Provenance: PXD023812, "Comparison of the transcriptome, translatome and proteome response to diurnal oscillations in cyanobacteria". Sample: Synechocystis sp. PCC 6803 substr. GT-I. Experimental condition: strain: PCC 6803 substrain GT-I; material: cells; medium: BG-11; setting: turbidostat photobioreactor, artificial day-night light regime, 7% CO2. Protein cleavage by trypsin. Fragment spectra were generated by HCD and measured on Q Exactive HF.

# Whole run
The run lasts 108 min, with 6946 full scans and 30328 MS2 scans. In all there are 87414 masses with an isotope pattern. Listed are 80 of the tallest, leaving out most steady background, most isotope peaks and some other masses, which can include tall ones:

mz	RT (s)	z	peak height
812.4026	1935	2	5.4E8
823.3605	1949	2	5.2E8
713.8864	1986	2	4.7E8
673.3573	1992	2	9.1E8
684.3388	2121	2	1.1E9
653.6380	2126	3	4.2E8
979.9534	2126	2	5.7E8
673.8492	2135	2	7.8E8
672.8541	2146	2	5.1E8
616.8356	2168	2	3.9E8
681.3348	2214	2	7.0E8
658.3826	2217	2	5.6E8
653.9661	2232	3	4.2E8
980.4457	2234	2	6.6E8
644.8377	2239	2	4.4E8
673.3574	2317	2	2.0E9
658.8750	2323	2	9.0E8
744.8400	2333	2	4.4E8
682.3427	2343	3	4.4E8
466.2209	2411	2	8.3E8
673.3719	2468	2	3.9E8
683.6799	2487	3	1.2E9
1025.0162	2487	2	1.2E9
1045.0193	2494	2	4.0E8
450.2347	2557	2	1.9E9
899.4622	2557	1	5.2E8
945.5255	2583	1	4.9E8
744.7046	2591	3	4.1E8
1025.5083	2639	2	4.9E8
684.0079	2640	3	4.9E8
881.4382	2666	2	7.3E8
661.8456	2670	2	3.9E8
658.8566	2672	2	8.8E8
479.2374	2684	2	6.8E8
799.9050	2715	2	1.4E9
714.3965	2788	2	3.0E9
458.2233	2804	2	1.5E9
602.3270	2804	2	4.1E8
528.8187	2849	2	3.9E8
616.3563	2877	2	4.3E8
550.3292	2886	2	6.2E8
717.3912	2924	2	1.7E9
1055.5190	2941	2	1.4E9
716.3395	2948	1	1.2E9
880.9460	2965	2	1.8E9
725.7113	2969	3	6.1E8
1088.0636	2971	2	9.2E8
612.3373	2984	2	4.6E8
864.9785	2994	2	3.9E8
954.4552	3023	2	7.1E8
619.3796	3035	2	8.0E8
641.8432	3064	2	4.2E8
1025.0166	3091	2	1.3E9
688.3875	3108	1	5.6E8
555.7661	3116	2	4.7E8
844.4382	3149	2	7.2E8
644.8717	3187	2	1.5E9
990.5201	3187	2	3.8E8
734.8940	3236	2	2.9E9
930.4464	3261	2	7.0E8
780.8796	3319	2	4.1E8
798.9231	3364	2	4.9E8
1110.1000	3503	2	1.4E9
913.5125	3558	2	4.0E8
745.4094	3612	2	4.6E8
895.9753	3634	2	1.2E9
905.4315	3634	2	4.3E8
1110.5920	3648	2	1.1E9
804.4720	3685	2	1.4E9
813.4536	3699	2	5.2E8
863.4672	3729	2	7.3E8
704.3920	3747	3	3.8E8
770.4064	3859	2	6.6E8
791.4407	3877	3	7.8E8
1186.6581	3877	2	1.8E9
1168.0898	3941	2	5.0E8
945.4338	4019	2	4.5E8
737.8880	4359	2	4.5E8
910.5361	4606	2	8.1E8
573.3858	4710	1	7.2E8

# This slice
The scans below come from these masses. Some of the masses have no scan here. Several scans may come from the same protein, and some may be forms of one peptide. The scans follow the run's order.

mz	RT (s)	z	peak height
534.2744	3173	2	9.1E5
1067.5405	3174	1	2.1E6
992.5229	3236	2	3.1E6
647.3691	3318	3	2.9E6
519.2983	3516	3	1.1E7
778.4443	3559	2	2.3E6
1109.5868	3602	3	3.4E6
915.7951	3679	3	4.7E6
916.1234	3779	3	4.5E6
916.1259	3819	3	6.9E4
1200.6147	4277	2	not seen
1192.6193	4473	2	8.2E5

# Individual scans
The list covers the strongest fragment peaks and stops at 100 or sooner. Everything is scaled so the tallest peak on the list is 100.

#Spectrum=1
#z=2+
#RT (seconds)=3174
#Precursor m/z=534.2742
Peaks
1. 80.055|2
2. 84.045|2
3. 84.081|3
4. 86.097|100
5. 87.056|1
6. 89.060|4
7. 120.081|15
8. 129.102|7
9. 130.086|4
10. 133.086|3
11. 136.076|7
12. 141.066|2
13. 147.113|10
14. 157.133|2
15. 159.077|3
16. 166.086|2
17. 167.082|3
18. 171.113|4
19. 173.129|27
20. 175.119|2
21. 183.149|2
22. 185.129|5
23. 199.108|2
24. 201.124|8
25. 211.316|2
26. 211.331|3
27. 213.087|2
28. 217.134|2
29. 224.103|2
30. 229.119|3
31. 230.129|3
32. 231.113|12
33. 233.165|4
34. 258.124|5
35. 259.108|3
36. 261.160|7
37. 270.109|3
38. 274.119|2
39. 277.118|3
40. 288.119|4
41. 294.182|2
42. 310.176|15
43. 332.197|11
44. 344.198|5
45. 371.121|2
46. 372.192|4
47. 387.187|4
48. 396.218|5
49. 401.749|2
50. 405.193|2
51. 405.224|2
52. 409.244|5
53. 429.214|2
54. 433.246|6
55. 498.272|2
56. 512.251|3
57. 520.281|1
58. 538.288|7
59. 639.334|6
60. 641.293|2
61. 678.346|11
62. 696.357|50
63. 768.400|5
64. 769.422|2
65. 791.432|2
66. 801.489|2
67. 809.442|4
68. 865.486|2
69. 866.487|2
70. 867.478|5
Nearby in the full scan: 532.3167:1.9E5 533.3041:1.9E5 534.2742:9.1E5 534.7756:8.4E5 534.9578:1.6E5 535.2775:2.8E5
Labelled peaks: {"a1+": 84.045, "imm. K-NH3": 84.081, "imm. L/I": 86.097, "imm. F": 120.081, "y1-H2O+": 129.102, "y1-NH3+": 130.086, "imm. Y": 136.076, "int. GT-H2O": 141.066, "y1+": 147.113, "int. GT": 159.077, "int. IG": 171.113, "int. EV-CO": 201.124, "int. EV": 229.119, "a2+": 231.113, "int. FI-CO": 233.165, "b2+": 259.108, "int. FI": 261.160, "int. GTE-H2O": 270.109, "int. GTE": 288.119, "y2+": 310.176, "a3+": 344.198, "b3+": 372.192, "int. GTEV": 387.187, "y7-H2O++": 396.218, "y7++": 405.224, "y3+": 409.244, "b4+": 429.214, "b5-H2O+": 512.251, "y4-H2O+": 520.281, "y4+": 538.288, "y5+": 639.334, "b6-H2O+": 641.293, "y6-H2O+": 678.346, "y6+": 696.357, "y7-H2O+": 791.432, "y7+": 809.442}
Leading candidate: [-17.0265]-QFIGTEVYK [very strong]

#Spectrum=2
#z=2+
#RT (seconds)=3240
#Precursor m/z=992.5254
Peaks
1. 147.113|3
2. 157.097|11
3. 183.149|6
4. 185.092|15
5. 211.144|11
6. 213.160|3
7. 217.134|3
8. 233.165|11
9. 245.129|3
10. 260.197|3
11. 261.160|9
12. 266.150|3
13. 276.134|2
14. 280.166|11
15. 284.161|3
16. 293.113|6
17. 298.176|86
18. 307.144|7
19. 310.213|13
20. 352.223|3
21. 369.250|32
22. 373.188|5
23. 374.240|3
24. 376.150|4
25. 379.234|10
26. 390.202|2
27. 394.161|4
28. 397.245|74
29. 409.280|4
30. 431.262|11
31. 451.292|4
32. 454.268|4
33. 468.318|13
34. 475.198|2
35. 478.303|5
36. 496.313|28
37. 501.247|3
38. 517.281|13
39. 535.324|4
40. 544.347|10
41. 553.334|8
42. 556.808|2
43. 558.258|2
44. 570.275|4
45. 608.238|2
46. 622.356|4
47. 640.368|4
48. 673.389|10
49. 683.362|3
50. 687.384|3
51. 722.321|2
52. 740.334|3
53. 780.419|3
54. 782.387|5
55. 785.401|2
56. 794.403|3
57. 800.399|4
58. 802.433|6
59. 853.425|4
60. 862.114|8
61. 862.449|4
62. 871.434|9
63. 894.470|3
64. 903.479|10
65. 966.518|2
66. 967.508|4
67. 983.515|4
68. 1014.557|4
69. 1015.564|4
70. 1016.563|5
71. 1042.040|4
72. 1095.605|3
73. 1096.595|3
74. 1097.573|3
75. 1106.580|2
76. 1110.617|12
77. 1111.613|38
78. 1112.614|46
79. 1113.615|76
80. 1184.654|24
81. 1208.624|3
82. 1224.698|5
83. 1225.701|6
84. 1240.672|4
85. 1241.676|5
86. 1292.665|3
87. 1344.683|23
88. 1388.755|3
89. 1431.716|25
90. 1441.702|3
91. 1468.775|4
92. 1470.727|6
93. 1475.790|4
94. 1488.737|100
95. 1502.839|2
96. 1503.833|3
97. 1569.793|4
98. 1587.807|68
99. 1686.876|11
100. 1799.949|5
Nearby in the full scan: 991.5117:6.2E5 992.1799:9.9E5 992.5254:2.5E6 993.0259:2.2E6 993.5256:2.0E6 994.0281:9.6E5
Labelled peaks: {"y1+": 147.113, "a2+": 157.097, "int. PL-CO": 183.149, "b2+": 185.092, "int. PL": 211.144, "int. LV": 213.160, "y2+": 260.197, "b3-H2O+": 280.166, "b3+": 298.176, "int. PLV": 310.213, "a4+": 369.250, "y3+": 374.240, "b4-H2O+": 379.234, "b4+": 397.245, "int. PLVV": 409.280, "y4+": 431.262, "a5+": 468.318, "b5-H2O+": 478.303, "b5+": 496.313, "b6-H2O+": 535.324, "y5+": 544.347, "b6+": 553.334, "int. PLTEE": 570.275, "b7-H2O+": 622.356, "b7+": 640.368, "y6+": 673.389, "int. PLTEEL": 683.362, "b8-H2O+": 782.387, "y7-NH3+": 785.401, "y15++": 794.403, "b8+": 800.399, "y7+": 802.433, "b9-H2O+": 853.425, "b9+": 871.434, "y8+": 903.479, "prec-H2O++": 983.515, "y9+": 1016.563, "y10-H2O+": 1095.605, "y10-NH3+": 1096.595, "y10+": 1113.615, "y11+": 1184.654, "y12+": 1344.683, "y13+": 1431.716, "y14-H2O+": 1470.727, "y14+": 1488.737, "y15-H2O+": 1569.793, "y15+": 1587.807, "y16+": 1686.876, "y17+": 1799.949}
Leading candidate: SPLVVGSC[+57.0215]APLTEELGNLK [very strong]

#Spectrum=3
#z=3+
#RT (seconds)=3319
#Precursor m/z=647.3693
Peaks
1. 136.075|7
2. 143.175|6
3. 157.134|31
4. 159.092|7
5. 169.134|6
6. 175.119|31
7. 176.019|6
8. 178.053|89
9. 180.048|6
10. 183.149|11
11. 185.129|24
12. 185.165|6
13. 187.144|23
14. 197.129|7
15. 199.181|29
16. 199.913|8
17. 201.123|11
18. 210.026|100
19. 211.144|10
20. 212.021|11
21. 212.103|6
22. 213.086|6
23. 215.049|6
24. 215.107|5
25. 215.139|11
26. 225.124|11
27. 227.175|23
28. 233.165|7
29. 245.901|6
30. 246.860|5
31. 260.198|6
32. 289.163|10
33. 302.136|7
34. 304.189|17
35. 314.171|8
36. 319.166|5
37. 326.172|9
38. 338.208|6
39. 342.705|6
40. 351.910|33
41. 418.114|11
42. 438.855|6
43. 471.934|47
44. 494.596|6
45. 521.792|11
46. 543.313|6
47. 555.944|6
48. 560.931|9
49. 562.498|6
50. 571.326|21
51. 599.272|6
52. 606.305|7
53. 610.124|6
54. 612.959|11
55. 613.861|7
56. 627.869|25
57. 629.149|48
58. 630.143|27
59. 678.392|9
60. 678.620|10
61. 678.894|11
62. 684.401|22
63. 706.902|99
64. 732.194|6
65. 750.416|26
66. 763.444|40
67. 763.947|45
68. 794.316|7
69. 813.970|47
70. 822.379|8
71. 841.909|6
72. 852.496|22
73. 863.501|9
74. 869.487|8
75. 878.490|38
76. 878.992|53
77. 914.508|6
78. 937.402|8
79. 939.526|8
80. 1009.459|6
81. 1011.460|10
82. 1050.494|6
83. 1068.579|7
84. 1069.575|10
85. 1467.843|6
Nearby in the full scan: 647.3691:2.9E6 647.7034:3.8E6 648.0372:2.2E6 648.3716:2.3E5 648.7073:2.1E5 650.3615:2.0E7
Labelled peaks: {"a2+": 157.134, "y1+": 175.119, "b2+": 185.129, "int. AET": 302.136, "b3+": 314.171, "y10++": 521.792, "y11++": 571.326, "y12++": 627.869, "y13++": 678.392, "y13++ iso1": 678.894, "y14++": 706.902, "y15++": 763.444, "y15++ iso1": 763.947, "y16++": 813.970, "y17-H2O++": 869.487, "y17++": 878.490, "y17++ iso1": 878.992}
Leading candidate: LAETLGTLVGQLAGGRIDR [very strong]

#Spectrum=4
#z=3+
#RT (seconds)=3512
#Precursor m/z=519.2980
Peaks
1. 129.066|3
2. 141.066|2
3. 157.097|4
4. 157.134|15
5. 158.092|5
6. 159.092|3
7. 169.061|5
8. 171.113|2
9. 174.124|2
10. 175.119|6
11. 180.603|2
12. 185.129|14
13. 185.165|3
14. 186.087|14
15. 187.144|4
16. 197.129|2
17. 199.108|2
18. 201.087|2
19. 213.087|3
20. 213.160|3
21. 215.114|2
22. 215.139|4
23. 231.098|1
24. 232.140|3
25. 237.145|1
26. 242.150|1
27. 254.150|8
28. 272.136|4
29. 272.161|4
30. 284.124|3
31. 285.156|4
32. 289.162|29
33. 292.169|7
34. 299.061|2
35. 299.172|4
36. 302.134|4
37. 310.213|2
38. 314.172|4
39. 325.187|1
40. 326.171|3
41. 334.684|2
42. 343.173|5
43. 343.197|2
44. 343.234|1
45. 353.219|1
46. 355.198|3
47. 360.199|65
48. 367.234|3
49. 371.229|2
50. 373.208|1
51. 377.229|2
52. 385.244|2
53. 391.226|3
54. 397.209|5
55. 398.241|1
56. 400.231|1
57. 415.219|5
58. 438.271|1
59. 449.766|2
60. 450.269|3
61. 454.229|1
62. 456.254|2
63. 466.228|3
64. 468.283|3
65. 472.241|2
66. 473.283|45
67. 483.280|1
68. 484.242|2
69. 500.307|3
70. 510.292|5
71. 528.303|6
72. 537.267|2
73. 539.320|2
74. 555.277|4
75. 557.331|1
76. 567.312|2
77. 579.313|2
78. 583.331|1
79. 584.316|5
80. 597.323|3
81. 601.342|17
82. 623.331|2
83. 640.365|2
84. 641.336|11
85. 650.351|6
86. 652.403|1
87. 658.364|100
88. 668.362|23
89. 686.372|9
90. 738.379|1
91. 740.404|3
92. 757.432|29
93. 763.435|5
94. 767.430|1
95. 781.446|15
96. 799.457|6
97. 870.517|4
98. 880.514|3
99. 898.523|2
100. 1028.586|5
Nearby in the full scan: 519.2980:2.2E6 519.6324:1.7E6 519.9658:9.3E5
Compared with scan 3, this peptide measures about 384.21 Da lighter. The peaks in common include that scan's b2+, b3+ and y1+.
Labelled peaks: {"int. AG": 129.066, "int. VG": 157.097, "a2+": 157.134, "y1-NH3+": 158.092, "int. LG": 171.113, "y1+": 175.119, "y4++": 180.603, "b2+": 185.129, "int. LV-CO": 185.165, "int. GQ": 186.087, "int. TL-CO": 187.144, "int. TL-H2O": 197.129, "int. AE": 201.087, "int. ET-H2O": 213.087, "int. LV": 213.160, "y2-NH3+": 215.114, "int. TL": 215.139, "int. ET": 231.098, "y2+": 232.140, "y5++": 237.145, "int. QL": 242.150, "int. TLG-H2O": 254.150, "y3-NH3+": 272.136, "int. TLG": 272.161, "int. AET-H2O": 284.124, "int. VGQ": 285.156, "y3+": 289.162, "int. GQL": 299.172, "int. AET": 302.134, "b3+": 314.172, "y4-NH3+": 343.173, "y4+": 360.199, "int. GTLV": 371.229, "int. TLGT": 373.208, "int. LGTL": 385.244, "b4-H2O+": 397.209, "int. LVGQ": 398.241, "b4+": 415.219, "y5-NH3+": 456.254, "y5+": 473.283, "a5+": 500.307, "b5-H2O+": 510.292, "b5+": 528.303, "b6-H2O+": 567.312, "y6-NH3+": 584.316, "y6+": 601.342, "y7-NH3+": 641.336, "y7+": 658.364, "b7-H2O+": 668.362, "b7+": 686.372, "y8-NH3+": 740.404, "y8+": 757.432, "b8-H2O+": 781.446, "b8+": 799.457, "y9+": 870.517, "b9-H2O+": 880.514, "b9+": 898.523, "y11+": 1028.586}
Leading candidate: LAETLGTLVGQLAGGR [very strong]

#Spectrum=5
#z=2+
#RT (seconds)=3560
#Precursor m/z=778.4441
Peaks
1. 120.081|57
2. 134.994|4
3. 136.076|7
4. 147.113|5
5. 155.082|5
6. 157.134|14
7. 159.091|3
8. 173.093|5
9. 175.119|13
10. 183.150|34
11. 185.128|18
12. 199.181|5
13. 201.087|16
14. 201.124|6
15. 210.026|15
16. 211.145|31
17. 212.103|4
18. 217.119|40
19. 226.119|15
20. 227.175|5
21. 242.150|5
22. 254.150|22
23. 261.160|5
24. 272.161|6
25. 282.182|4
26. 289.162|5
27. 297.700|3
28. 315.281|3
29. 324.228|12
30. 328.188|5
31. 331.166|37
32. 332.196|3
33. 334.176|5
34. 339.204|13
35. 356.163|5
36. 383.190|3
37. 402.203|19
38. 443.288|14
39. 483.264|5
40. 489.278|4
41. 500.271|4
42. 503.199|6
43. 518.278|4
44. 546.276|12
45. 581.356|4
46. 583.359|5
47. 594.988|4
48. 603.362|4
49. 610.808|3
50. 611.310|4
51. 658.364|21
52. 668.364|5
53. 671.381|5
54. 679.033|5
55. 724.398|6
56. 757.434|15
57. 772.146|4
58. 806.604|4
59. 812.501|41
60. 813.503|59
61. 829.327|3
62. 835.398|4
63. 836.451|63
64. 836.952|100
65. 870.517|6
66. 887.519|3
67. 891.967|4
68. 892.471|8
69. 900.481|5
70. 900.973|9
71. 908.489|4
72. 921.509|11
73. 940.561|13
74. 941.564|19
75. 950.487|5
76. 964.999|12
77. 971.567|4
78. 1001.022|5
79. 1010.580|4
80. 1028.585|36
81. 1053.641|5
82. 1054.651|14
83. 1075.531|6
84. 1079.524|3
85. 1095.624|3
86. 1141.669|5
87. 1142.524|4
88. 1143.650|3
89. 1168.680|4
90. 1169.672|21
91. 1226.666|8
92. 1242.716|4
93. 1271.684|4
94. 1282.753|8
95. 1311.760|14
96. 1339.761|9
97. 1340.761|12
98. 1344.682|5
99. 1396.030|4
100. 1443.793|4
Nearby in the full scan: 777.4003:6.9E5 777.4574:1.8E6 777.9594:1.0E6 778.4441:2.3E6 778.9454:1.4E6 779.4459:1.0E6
The same neutral mass as scan 4, at another charge. The peaks in common include that scan's b2+, y1+, y3+, y7+, y8+, y9+ and y11+.
Labelled peaks: {"a2+": 157.134, "y1+": 175.119, "b2+": 185.128, "y3+": 289.162, "y7+": 658.364, "b7-H2O+": 668.364, "y8+": 757.434, "y9+": 870.517, "y10+": 971.567, "y11-H2O+": 1010.580, "y11+": 1028.585, "y12+": 1141.669, "y13+": 1242.716}
Leading candidate: LAETLGTLVGQLAGGR [strong]

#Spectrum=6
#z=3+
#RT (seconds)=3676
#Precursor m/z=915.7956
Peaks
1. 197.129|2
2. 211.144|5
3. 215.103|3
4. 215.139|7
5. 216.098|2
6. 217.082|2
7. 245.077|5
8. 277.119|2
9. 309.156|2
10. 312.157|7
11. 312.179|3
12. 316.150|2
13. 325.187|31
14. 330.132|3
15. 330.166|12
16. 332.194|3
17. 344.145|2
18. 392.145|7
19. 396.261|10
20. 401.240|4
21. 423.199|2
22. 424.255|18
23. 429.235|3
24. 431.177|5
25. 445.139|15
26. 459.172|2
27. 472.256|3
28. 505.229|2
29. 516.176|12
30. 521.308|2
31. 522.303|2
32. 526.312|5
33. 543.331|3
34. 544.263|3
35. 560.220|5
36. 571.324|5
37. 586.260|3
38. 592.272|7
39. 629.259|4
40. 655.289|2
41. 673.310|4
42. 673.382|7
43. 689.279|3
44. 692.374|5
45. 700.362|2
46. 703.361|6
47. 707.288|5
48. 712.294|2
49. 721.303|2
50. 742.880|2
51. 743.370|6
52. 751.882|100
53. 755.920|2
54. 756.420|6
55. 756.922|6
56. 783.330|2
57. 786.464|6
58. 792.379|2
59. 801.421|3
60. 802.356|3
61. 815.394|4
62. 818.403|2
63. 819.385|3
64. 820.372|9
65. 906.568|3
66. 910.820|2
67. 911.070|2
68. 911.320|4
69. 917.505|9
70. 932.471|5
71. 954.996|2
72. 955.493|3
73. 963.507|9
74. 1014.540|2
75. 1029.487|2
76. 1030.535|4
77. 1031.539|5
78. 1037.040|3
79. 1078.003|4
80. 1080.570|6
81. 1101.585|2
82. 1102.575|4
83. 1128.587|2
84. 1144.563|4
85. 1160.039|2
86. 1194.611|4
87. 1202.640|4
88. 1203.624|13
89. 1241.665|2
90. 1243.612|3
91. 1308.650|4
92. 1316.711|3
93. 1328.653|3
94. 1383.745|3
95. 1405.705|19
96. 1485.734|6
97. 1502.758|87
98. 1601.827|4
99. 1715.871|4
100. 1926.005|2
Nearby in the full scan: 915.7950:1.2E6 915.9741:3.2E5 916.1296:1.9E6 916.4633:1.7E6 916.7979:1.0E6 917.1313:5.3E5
Labelled peaks: {"b2-H2O+": 197.129, "int. PI": 211.144, "int. DV": 215.103, "b2+": 215.139, "int. TD": 217.082, "int. DE": 245.077, "int. EF": 277.119, "int. PPN": 309.156, "b3-H2O+": 312.157, "y2+": 312.179, "int. TDV": 316.150, "int. PIN": 325.187, "int. DVD": 330.132, "b3+": 330.166, "int. VDE": 344.145, "int. DEF": 392.145, "a4+": 401.240, "int. PPNN": 423.199, "int. PINV": 424.255, "b4+": 429.235, "int. TDVD": 431.177, "int. DVDE": 459.172, "int. FPIN": 472.256, "int. PINVP": 521.308, "y4+": 526.312, "b5+": 544.263, "int. PPNNY": 586.260, "b6-H2O+": 655.289, "b6+": 673.310, "y5+": 673.382, "y11++": 703.361, "y12-H2O++": 742.880, "y12-NH3++": 743.370, "y12++": 751.882, "y6+": 786.464, "a7+": 792.379, "y13++": 801.421, "b7-H2O+": 802.356, "b7+": 820.372, "y7+": 917.505, "y16-NH3++": 954.996, "y16-NH3++ iso1": 955.493, "y16++": 963.507, "y17++": 1037.040, "y8+": 1080.570, "b10+": 1144.563, "y9+": 1194.611, "b11+": 1243.612, "y10+": 1308.650, "y11+": 1405.705, "y12-NH3+": 1485.734, "y12+": 1502.758, "y13+": 1601.827, "y14+": 1715.871, "y16+": 1926.005}
Leading candidate: ITDVDEFPINVPPNNYMLFTLHR [very strong]

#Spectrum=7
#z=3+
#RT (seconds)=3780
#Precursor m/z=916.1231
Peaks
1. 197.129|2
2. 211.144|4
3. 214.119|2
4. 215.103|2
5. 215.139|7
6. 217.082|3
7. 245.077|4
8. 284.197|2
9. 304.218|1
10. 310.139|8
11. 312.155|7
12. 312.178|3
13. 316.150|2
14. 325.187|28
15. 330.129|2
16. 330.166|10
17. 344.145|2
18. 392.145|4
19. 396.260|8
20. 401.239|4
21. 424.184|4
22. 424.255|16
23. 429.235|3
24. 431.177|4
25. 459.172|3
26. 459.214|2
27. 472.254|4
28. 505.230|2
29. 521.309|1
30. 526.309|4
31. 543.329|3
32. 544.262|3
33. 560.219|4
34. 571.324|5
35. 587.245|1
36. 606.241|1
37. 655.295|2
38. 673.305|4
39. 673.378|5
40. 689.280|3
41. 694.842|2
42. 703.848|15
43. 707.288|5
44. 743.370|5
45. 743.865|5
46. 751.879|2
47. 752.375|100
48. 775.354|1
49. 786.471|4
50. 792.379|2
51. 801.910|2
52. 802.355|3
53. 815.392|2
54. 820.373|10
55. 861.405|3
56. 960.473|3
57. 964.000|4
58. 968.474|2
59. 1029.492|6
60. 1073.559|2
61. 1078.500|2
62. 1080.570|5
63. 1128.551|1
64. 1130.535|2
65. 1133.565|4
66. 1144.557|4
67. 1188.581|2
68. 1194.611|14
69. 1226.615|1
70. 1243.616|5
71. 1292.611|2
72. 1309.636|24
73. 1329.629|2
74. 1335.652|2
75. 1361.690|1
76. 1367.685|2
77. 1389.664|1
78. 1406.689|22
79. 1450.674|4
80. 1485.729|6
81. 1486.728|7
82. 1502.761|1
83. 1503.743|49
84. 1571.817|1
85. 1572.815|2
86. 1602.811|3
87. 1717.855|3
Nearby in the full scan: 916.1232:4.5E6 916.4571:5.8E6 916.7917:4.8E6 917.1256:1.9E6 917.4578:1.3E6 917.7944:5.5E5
Against scan 6, this peptide measures about 0.98 Da heavier. Recurring here: that scan's b7+, b10+, b11+, y2+, y4+, y5+, y8+ and y9+. Shifted by that mass, divided by the ion's charge: scan 6's y10+ to 1309.636, y11+ to 1406.689, y11++ to 703.848, y12+ to 1503.743, y12++ to 752.375.
Labelled peaks: {"b2-H2O+": 197.129, "int. PI": 211.144, "int. NV": 214.119, "int. DV": 215.103, "b2+": 215.139, "int. TD": 217.082, "int. DE": 245.077, "int. PPN[+0.9840]": 310.139, "b3-H2O+": 312.155, "y2+": 312.178, "int. TDV": 316.150, "int. PIN": 325.187, "int. DVD": 330.129, "b3+": 330.166, "int. VDE": 344.145, "int. DEF": 392.145, "a4+": 401.239, "int. PPN[+0.9840]N": 424.184, "int. PINV": 424.255, "b4+": 429.235, "int. TDVD": 431.177, "int. DVDE": 459.172, "int. FPIN": 472.254, "int. PINVP": 521.309, "y4+": 526.309, "b5+": 544.262, "int. PPN[+0.9840]NY": 587.245, "b6-H2O+": 655.295, "b6+": 673.305, "y5+": 673.378, "y11-H2O++": 694.842, "y11++": 703.848, "y12-H2O++": 743.370, "y12-NH3++": 743.865, "y12++": 752.375, "a7+": 792.379, "y13++": 801.910, "b7-H2O+": 802.355, "b7+": 820.373, "y16++": 964.000, "y8+": 1080.570, "b10+": 1144.557, "y9+": 1194.611, "b11+": 1243.616, "y10-NH3+": 1292.611, "y10+": 1309.636, "y11-NH3+": 1389.664, "y11+": 1406.689, "y12-H2O+": 1485.729, "y12-NH3+": 1486.728, "y12+": 1503.743, "y13+": 1602.811}
Leading candidate: ITDVDEFPINVPPN[+0.9840]NYMLFTLHR [strong]

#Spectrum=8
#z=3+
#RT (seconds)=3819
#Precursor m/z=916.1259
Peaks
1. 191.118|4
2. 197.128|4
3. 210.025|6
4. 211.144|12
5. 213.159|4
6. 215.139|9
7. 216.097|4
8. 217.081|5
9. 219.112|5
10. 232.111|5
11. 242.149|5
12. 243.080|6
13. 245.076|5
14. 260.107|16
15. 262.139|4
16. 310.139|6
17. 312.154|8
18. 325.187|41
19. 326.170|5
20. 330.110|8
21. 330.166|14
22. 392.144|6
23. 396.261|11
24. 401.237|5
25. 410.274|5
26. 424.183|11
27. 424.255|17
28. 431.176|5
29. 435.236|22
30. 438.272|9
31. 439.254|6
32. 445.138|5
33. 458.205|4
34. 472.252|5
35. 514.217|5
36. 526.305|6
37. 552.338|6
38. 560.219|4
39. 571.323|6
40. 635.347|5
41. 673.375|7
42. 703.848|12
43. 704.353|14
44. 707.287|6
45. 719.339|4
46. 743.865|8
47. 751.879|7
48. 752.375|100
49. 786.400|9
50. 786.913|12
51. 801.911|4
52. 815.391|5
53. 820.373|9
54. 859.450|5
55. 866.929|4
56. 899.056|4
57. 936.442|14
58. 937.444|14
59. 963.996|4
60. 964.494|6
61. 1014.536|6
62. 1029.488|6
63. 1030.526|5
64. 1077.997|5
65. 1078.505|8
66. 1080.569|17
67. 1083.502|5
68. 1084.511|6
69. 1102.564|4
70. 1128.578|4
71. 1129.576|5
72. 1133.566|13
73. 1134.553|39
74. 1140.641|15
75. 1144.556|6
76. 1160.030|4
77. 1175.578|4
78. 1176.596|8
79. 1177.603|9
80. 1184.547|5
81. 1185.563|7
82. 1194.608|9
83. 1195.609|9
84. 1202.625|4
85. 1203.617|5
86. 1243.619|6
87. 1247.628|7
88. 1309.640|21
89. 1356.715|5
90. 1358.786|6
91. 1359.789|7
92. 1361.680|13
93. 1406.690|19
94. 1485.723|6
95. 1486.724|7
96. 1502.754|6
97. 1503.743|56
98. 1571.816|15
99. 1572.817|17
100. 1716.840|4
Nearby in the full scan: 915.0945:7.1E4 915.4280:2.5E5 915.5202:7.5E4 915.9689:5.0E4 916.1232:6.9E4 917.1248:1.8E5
The same precursor as scan 7. Recurring here: scan 7's y9+, y10+, y11+, y11++, y12+, y12++, y13++ and y16++.
Labelled peaks: {"b2-H2O+": 197.128, "b2+": 215.139, "int. PPN[+0.9840]": 310.139, "b3-H2O+": 312.154, "int. PIN": 325.187, "b3+": 330.166, "int. DEF": 392.144, "int. PPN[+0.9840]N": 424.183, "int. PINV": 424.255, "int. TDVD": 431.176, "int. FPIN": 472.252, "y4+": 526.305, "y5+": 673.375, "y11++": 703.848, "y11++ iso1": 704.353, "y12-NH3++": 743.865, "y12++": 752.375, "y13++": 801.911, "b7+": 820.373, "y16++": 963.996, "y16++ iso1": 964.494, "y8+": 1080.569, "b10+": 1144.556, "y9-H2O+": 1176.596, "y9-H2O+ iso1": 1177.603, "y9+": 1194.608, "y9+ iso1": 1195.609, "b11+": 1243.619, "y10+": 1309.640, "y11+": 1406.690, "y12-H2O+": 1485.723, "y12-NH3+": 1486.724, "y12+": 1503.743, "y14+": 1716.840}
Leading candidate: ITDVDEFPINVPPN[+0.9840]NYMLFTLHR [moderate]; or ITDVDEFPINVPPNN[+0.9840]YMLFTLHR [very weak]

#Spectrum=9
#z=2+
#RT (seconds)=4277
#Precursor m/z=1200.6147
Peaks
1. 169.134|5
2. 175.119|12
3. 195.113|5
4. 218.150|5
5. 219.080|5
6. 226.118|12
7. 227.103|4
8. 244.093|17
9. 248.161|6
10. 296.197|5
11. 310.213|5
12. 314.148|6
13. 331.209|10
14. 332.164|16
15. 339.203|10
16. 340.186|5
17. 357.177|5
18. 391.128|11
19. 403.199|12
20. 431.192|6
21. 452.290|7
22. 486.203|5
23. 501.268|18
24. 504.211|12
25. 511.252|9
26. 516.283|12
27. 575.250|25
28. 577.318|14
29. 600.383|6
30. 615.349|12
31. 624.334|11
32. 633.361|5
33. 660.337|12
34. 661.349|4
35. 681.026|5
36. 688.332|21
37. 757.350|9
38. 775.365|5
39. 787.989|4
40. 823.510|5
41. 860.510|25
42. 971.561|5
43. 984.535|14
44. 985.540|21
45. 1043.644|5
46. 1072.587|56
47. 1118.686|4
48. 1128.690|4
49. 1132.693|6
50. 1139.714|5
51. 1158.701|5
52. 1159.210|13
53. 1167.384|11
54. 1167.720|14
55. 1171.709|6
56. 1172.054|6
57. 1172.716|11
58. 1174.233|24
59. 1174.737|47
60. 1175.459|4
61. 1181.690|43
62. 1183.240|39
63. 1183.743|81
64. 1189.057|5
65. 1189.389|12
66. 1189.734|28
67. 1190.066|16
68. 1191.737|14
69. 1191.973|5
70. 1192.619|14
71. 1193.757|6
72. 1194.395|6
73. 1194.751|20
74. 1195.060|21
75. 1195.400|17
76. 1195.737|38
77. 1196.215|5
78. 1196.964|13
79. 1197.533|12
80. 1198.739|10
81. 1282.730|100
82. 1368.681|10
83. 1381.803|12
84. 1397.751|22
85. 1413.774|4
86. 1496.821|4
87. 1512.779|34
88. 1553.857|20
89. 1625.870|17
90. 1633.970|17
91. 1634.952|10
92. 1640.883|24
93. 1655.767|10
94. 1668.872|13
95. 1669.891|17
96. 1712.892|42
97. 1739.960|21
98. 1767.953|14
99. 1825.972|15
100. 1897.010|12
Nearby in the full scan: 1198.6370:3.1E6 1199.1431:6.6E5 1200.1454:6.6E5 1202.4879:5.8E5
Labelled peaks: {"b3+": 244.093, "y2+": 248.161, "int. AIM[+15.9949]": 332.164, "b4+": 357.177, "int. AIM[+15.9949]A": 403.199, "b5-H2O+": 486.203, "b5+": 504.211, "b6-CH4SO+": 511.252, "b6+": 575.250, "y5+": 577.318, "b7-CH4SO+": 624.334, "a7+": 660.337, "b7+": 688.332, "b8-H2O+": 757.350, "b8+": 775.365, "y8+": 860.510, "y10+": 1072.587, "b12-H2O+": 1197.533, "y12+": 1282.730, "y13+": 1397.751, "y14+": 1512.779, "y15+": 1625.870, "y16+": 1712.892, "y17+": 1825.972, "y18+": 1897.010}
Leading candidate: GDAIM[+15.9949]ALSLDDPLPDGLLSEITK [very strong]

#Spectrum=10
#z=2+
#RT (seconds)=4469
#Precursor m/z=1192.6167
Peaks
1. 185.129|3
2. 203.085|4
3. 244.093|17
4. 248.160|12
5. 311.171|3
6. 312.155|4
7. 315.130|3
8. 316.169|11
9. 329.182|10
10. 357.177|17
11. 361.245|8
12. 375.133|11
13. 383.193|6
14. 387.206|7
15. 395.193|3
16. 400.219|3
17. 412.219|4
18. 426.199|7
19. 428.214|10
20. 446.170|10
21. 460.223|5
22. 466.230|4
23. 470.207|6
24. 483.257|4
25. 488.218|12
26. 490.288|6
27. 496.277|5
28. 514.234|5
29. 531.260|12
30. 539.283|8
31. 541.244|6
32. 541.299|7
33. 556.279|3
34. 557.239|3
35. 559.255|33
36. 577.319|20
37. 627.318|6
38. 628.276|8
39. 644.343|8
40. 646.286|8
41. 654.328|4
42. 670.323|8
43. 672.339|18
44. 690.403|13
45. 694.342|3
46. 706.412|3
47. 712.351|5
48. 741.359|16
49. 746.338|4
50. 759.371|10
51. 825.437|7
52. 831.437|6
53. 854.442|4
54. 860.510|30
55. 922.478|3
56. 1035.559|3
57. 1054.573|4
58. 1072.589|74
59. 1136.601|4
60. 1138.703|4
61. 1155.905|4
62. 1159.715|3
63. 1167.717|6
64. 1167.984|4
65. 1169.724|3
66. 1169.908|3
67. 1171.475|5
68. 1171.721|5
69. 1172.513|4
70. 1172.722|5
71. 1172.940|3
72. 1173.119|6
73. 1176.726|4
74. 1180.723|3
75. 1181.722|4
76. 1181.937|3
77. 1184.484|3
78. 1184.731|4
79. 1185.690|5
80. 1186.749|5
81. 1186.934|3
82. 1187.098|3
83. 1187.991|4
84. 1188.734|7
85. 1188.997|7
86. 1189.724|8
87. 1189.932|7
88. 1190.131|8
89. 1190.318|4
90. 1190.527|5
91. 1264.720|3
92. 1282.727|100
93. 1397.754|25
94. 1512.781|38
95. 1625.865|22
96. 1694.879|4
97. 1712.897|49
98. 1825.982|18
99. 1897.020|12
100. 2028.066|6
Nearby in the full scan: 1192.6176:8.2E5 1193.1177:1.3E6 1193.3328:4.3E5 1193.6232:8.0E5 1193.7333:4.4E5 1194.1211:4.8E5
Against scan 9, the neutral mass is about 16.00 Da lighter. Recurring here: scan 9's y10+, y12+, y13+, y14+, y15+, y16+, y17+ and y18+. Moved by the same mass: scan 9's b5+ to 488.218, b6+ to 559.255, b7+ to 672.339, b8+ to 759.371.
Labelled peaks: {"int. AI": 185.129, "int. MA": 203.085, "b3+": 244.093, "y2+": 248.160, "int. AIM": 316.169, "a4+": 329.182, "b4+": 357.177, "y3+": 361.245, "int. LPDG": 383.193, "int. AIMA": 387.206, "a5+": 460.223, "b5-H2O+": 470.207, "b5+": 488.218, "y4+": 490.288, "int. PDGLL": 496.277, "a6+": 531.260, "b6-H2O+": 541.244, "b6+": 559.255, "y5+": 577.319, "a7+": 644.343, "b7-H2O+": 654.328, "b7+": 672.339, "y6+": 690.403, "b8-H2O+": 741.359, "b8+": 759.371, "b9-H2O+": 854.442, "y8+": 860.510, "y10-H2O+": 1054.573, "y10+": 1072.589, "y12-H2O+": 1264.720, "y12+": 1282.727, "y13+": 1397.754, "y14+": 1512.781, "y15+": 1625.865, "y16-H2O+": 1694.879, "y16+": 1712.897, "y17+": 1825.982, "y18+": 1897.020, "y19+": 2028.066}
Leading candidate: GDAIMALSLDDPLPDGLLSEITK [very strong]

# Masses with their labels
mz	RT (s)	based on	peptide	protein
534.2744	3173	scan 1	[-17.0265]-QFIGTEVYK	serA
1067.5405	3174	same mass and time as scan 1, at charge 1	[-17.0265]-QFIGTEVYK	serA
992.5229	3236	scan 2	SPLVVGSC[+57.0215]APLTEELGNLK	Sll0744 protein (Q55989)
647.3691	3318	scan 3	LAETLGTLVGQLAGGRIDR	serA
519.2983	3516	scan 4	LAETLGTLVGQLAGGR	serA
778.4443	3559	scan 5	LAETLGTLVGQLAGGR	serA
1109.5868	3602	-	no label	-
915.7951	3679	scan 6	ITDVDEFPINVPPNNYMLFTLHR	serA
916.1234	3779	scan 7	ITDVDEFPINVPPN[+0.9840]NYMLFTLHR	serA
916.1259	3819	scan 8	ITDVDEFPINVPPN[+0.9840]NYMLFTLHR (site uncertain)	serA
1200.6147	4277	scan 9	GDAIM[+15.9949]ALSLDDPLPDGLLSEITK	serA
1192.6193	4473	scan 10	GDAIMALSLDDPLPDGLLSEITK	serA

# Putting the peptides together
- Scans 1, 3, 4, 5, 6, 7, 8, 9 and 10: 5 peptides of D-3-phosphoglycerate dehydrogenase (serA, P73821). These scans cover residues 159-167, 357-375, 466-488 and 520-542 of its 554 residues.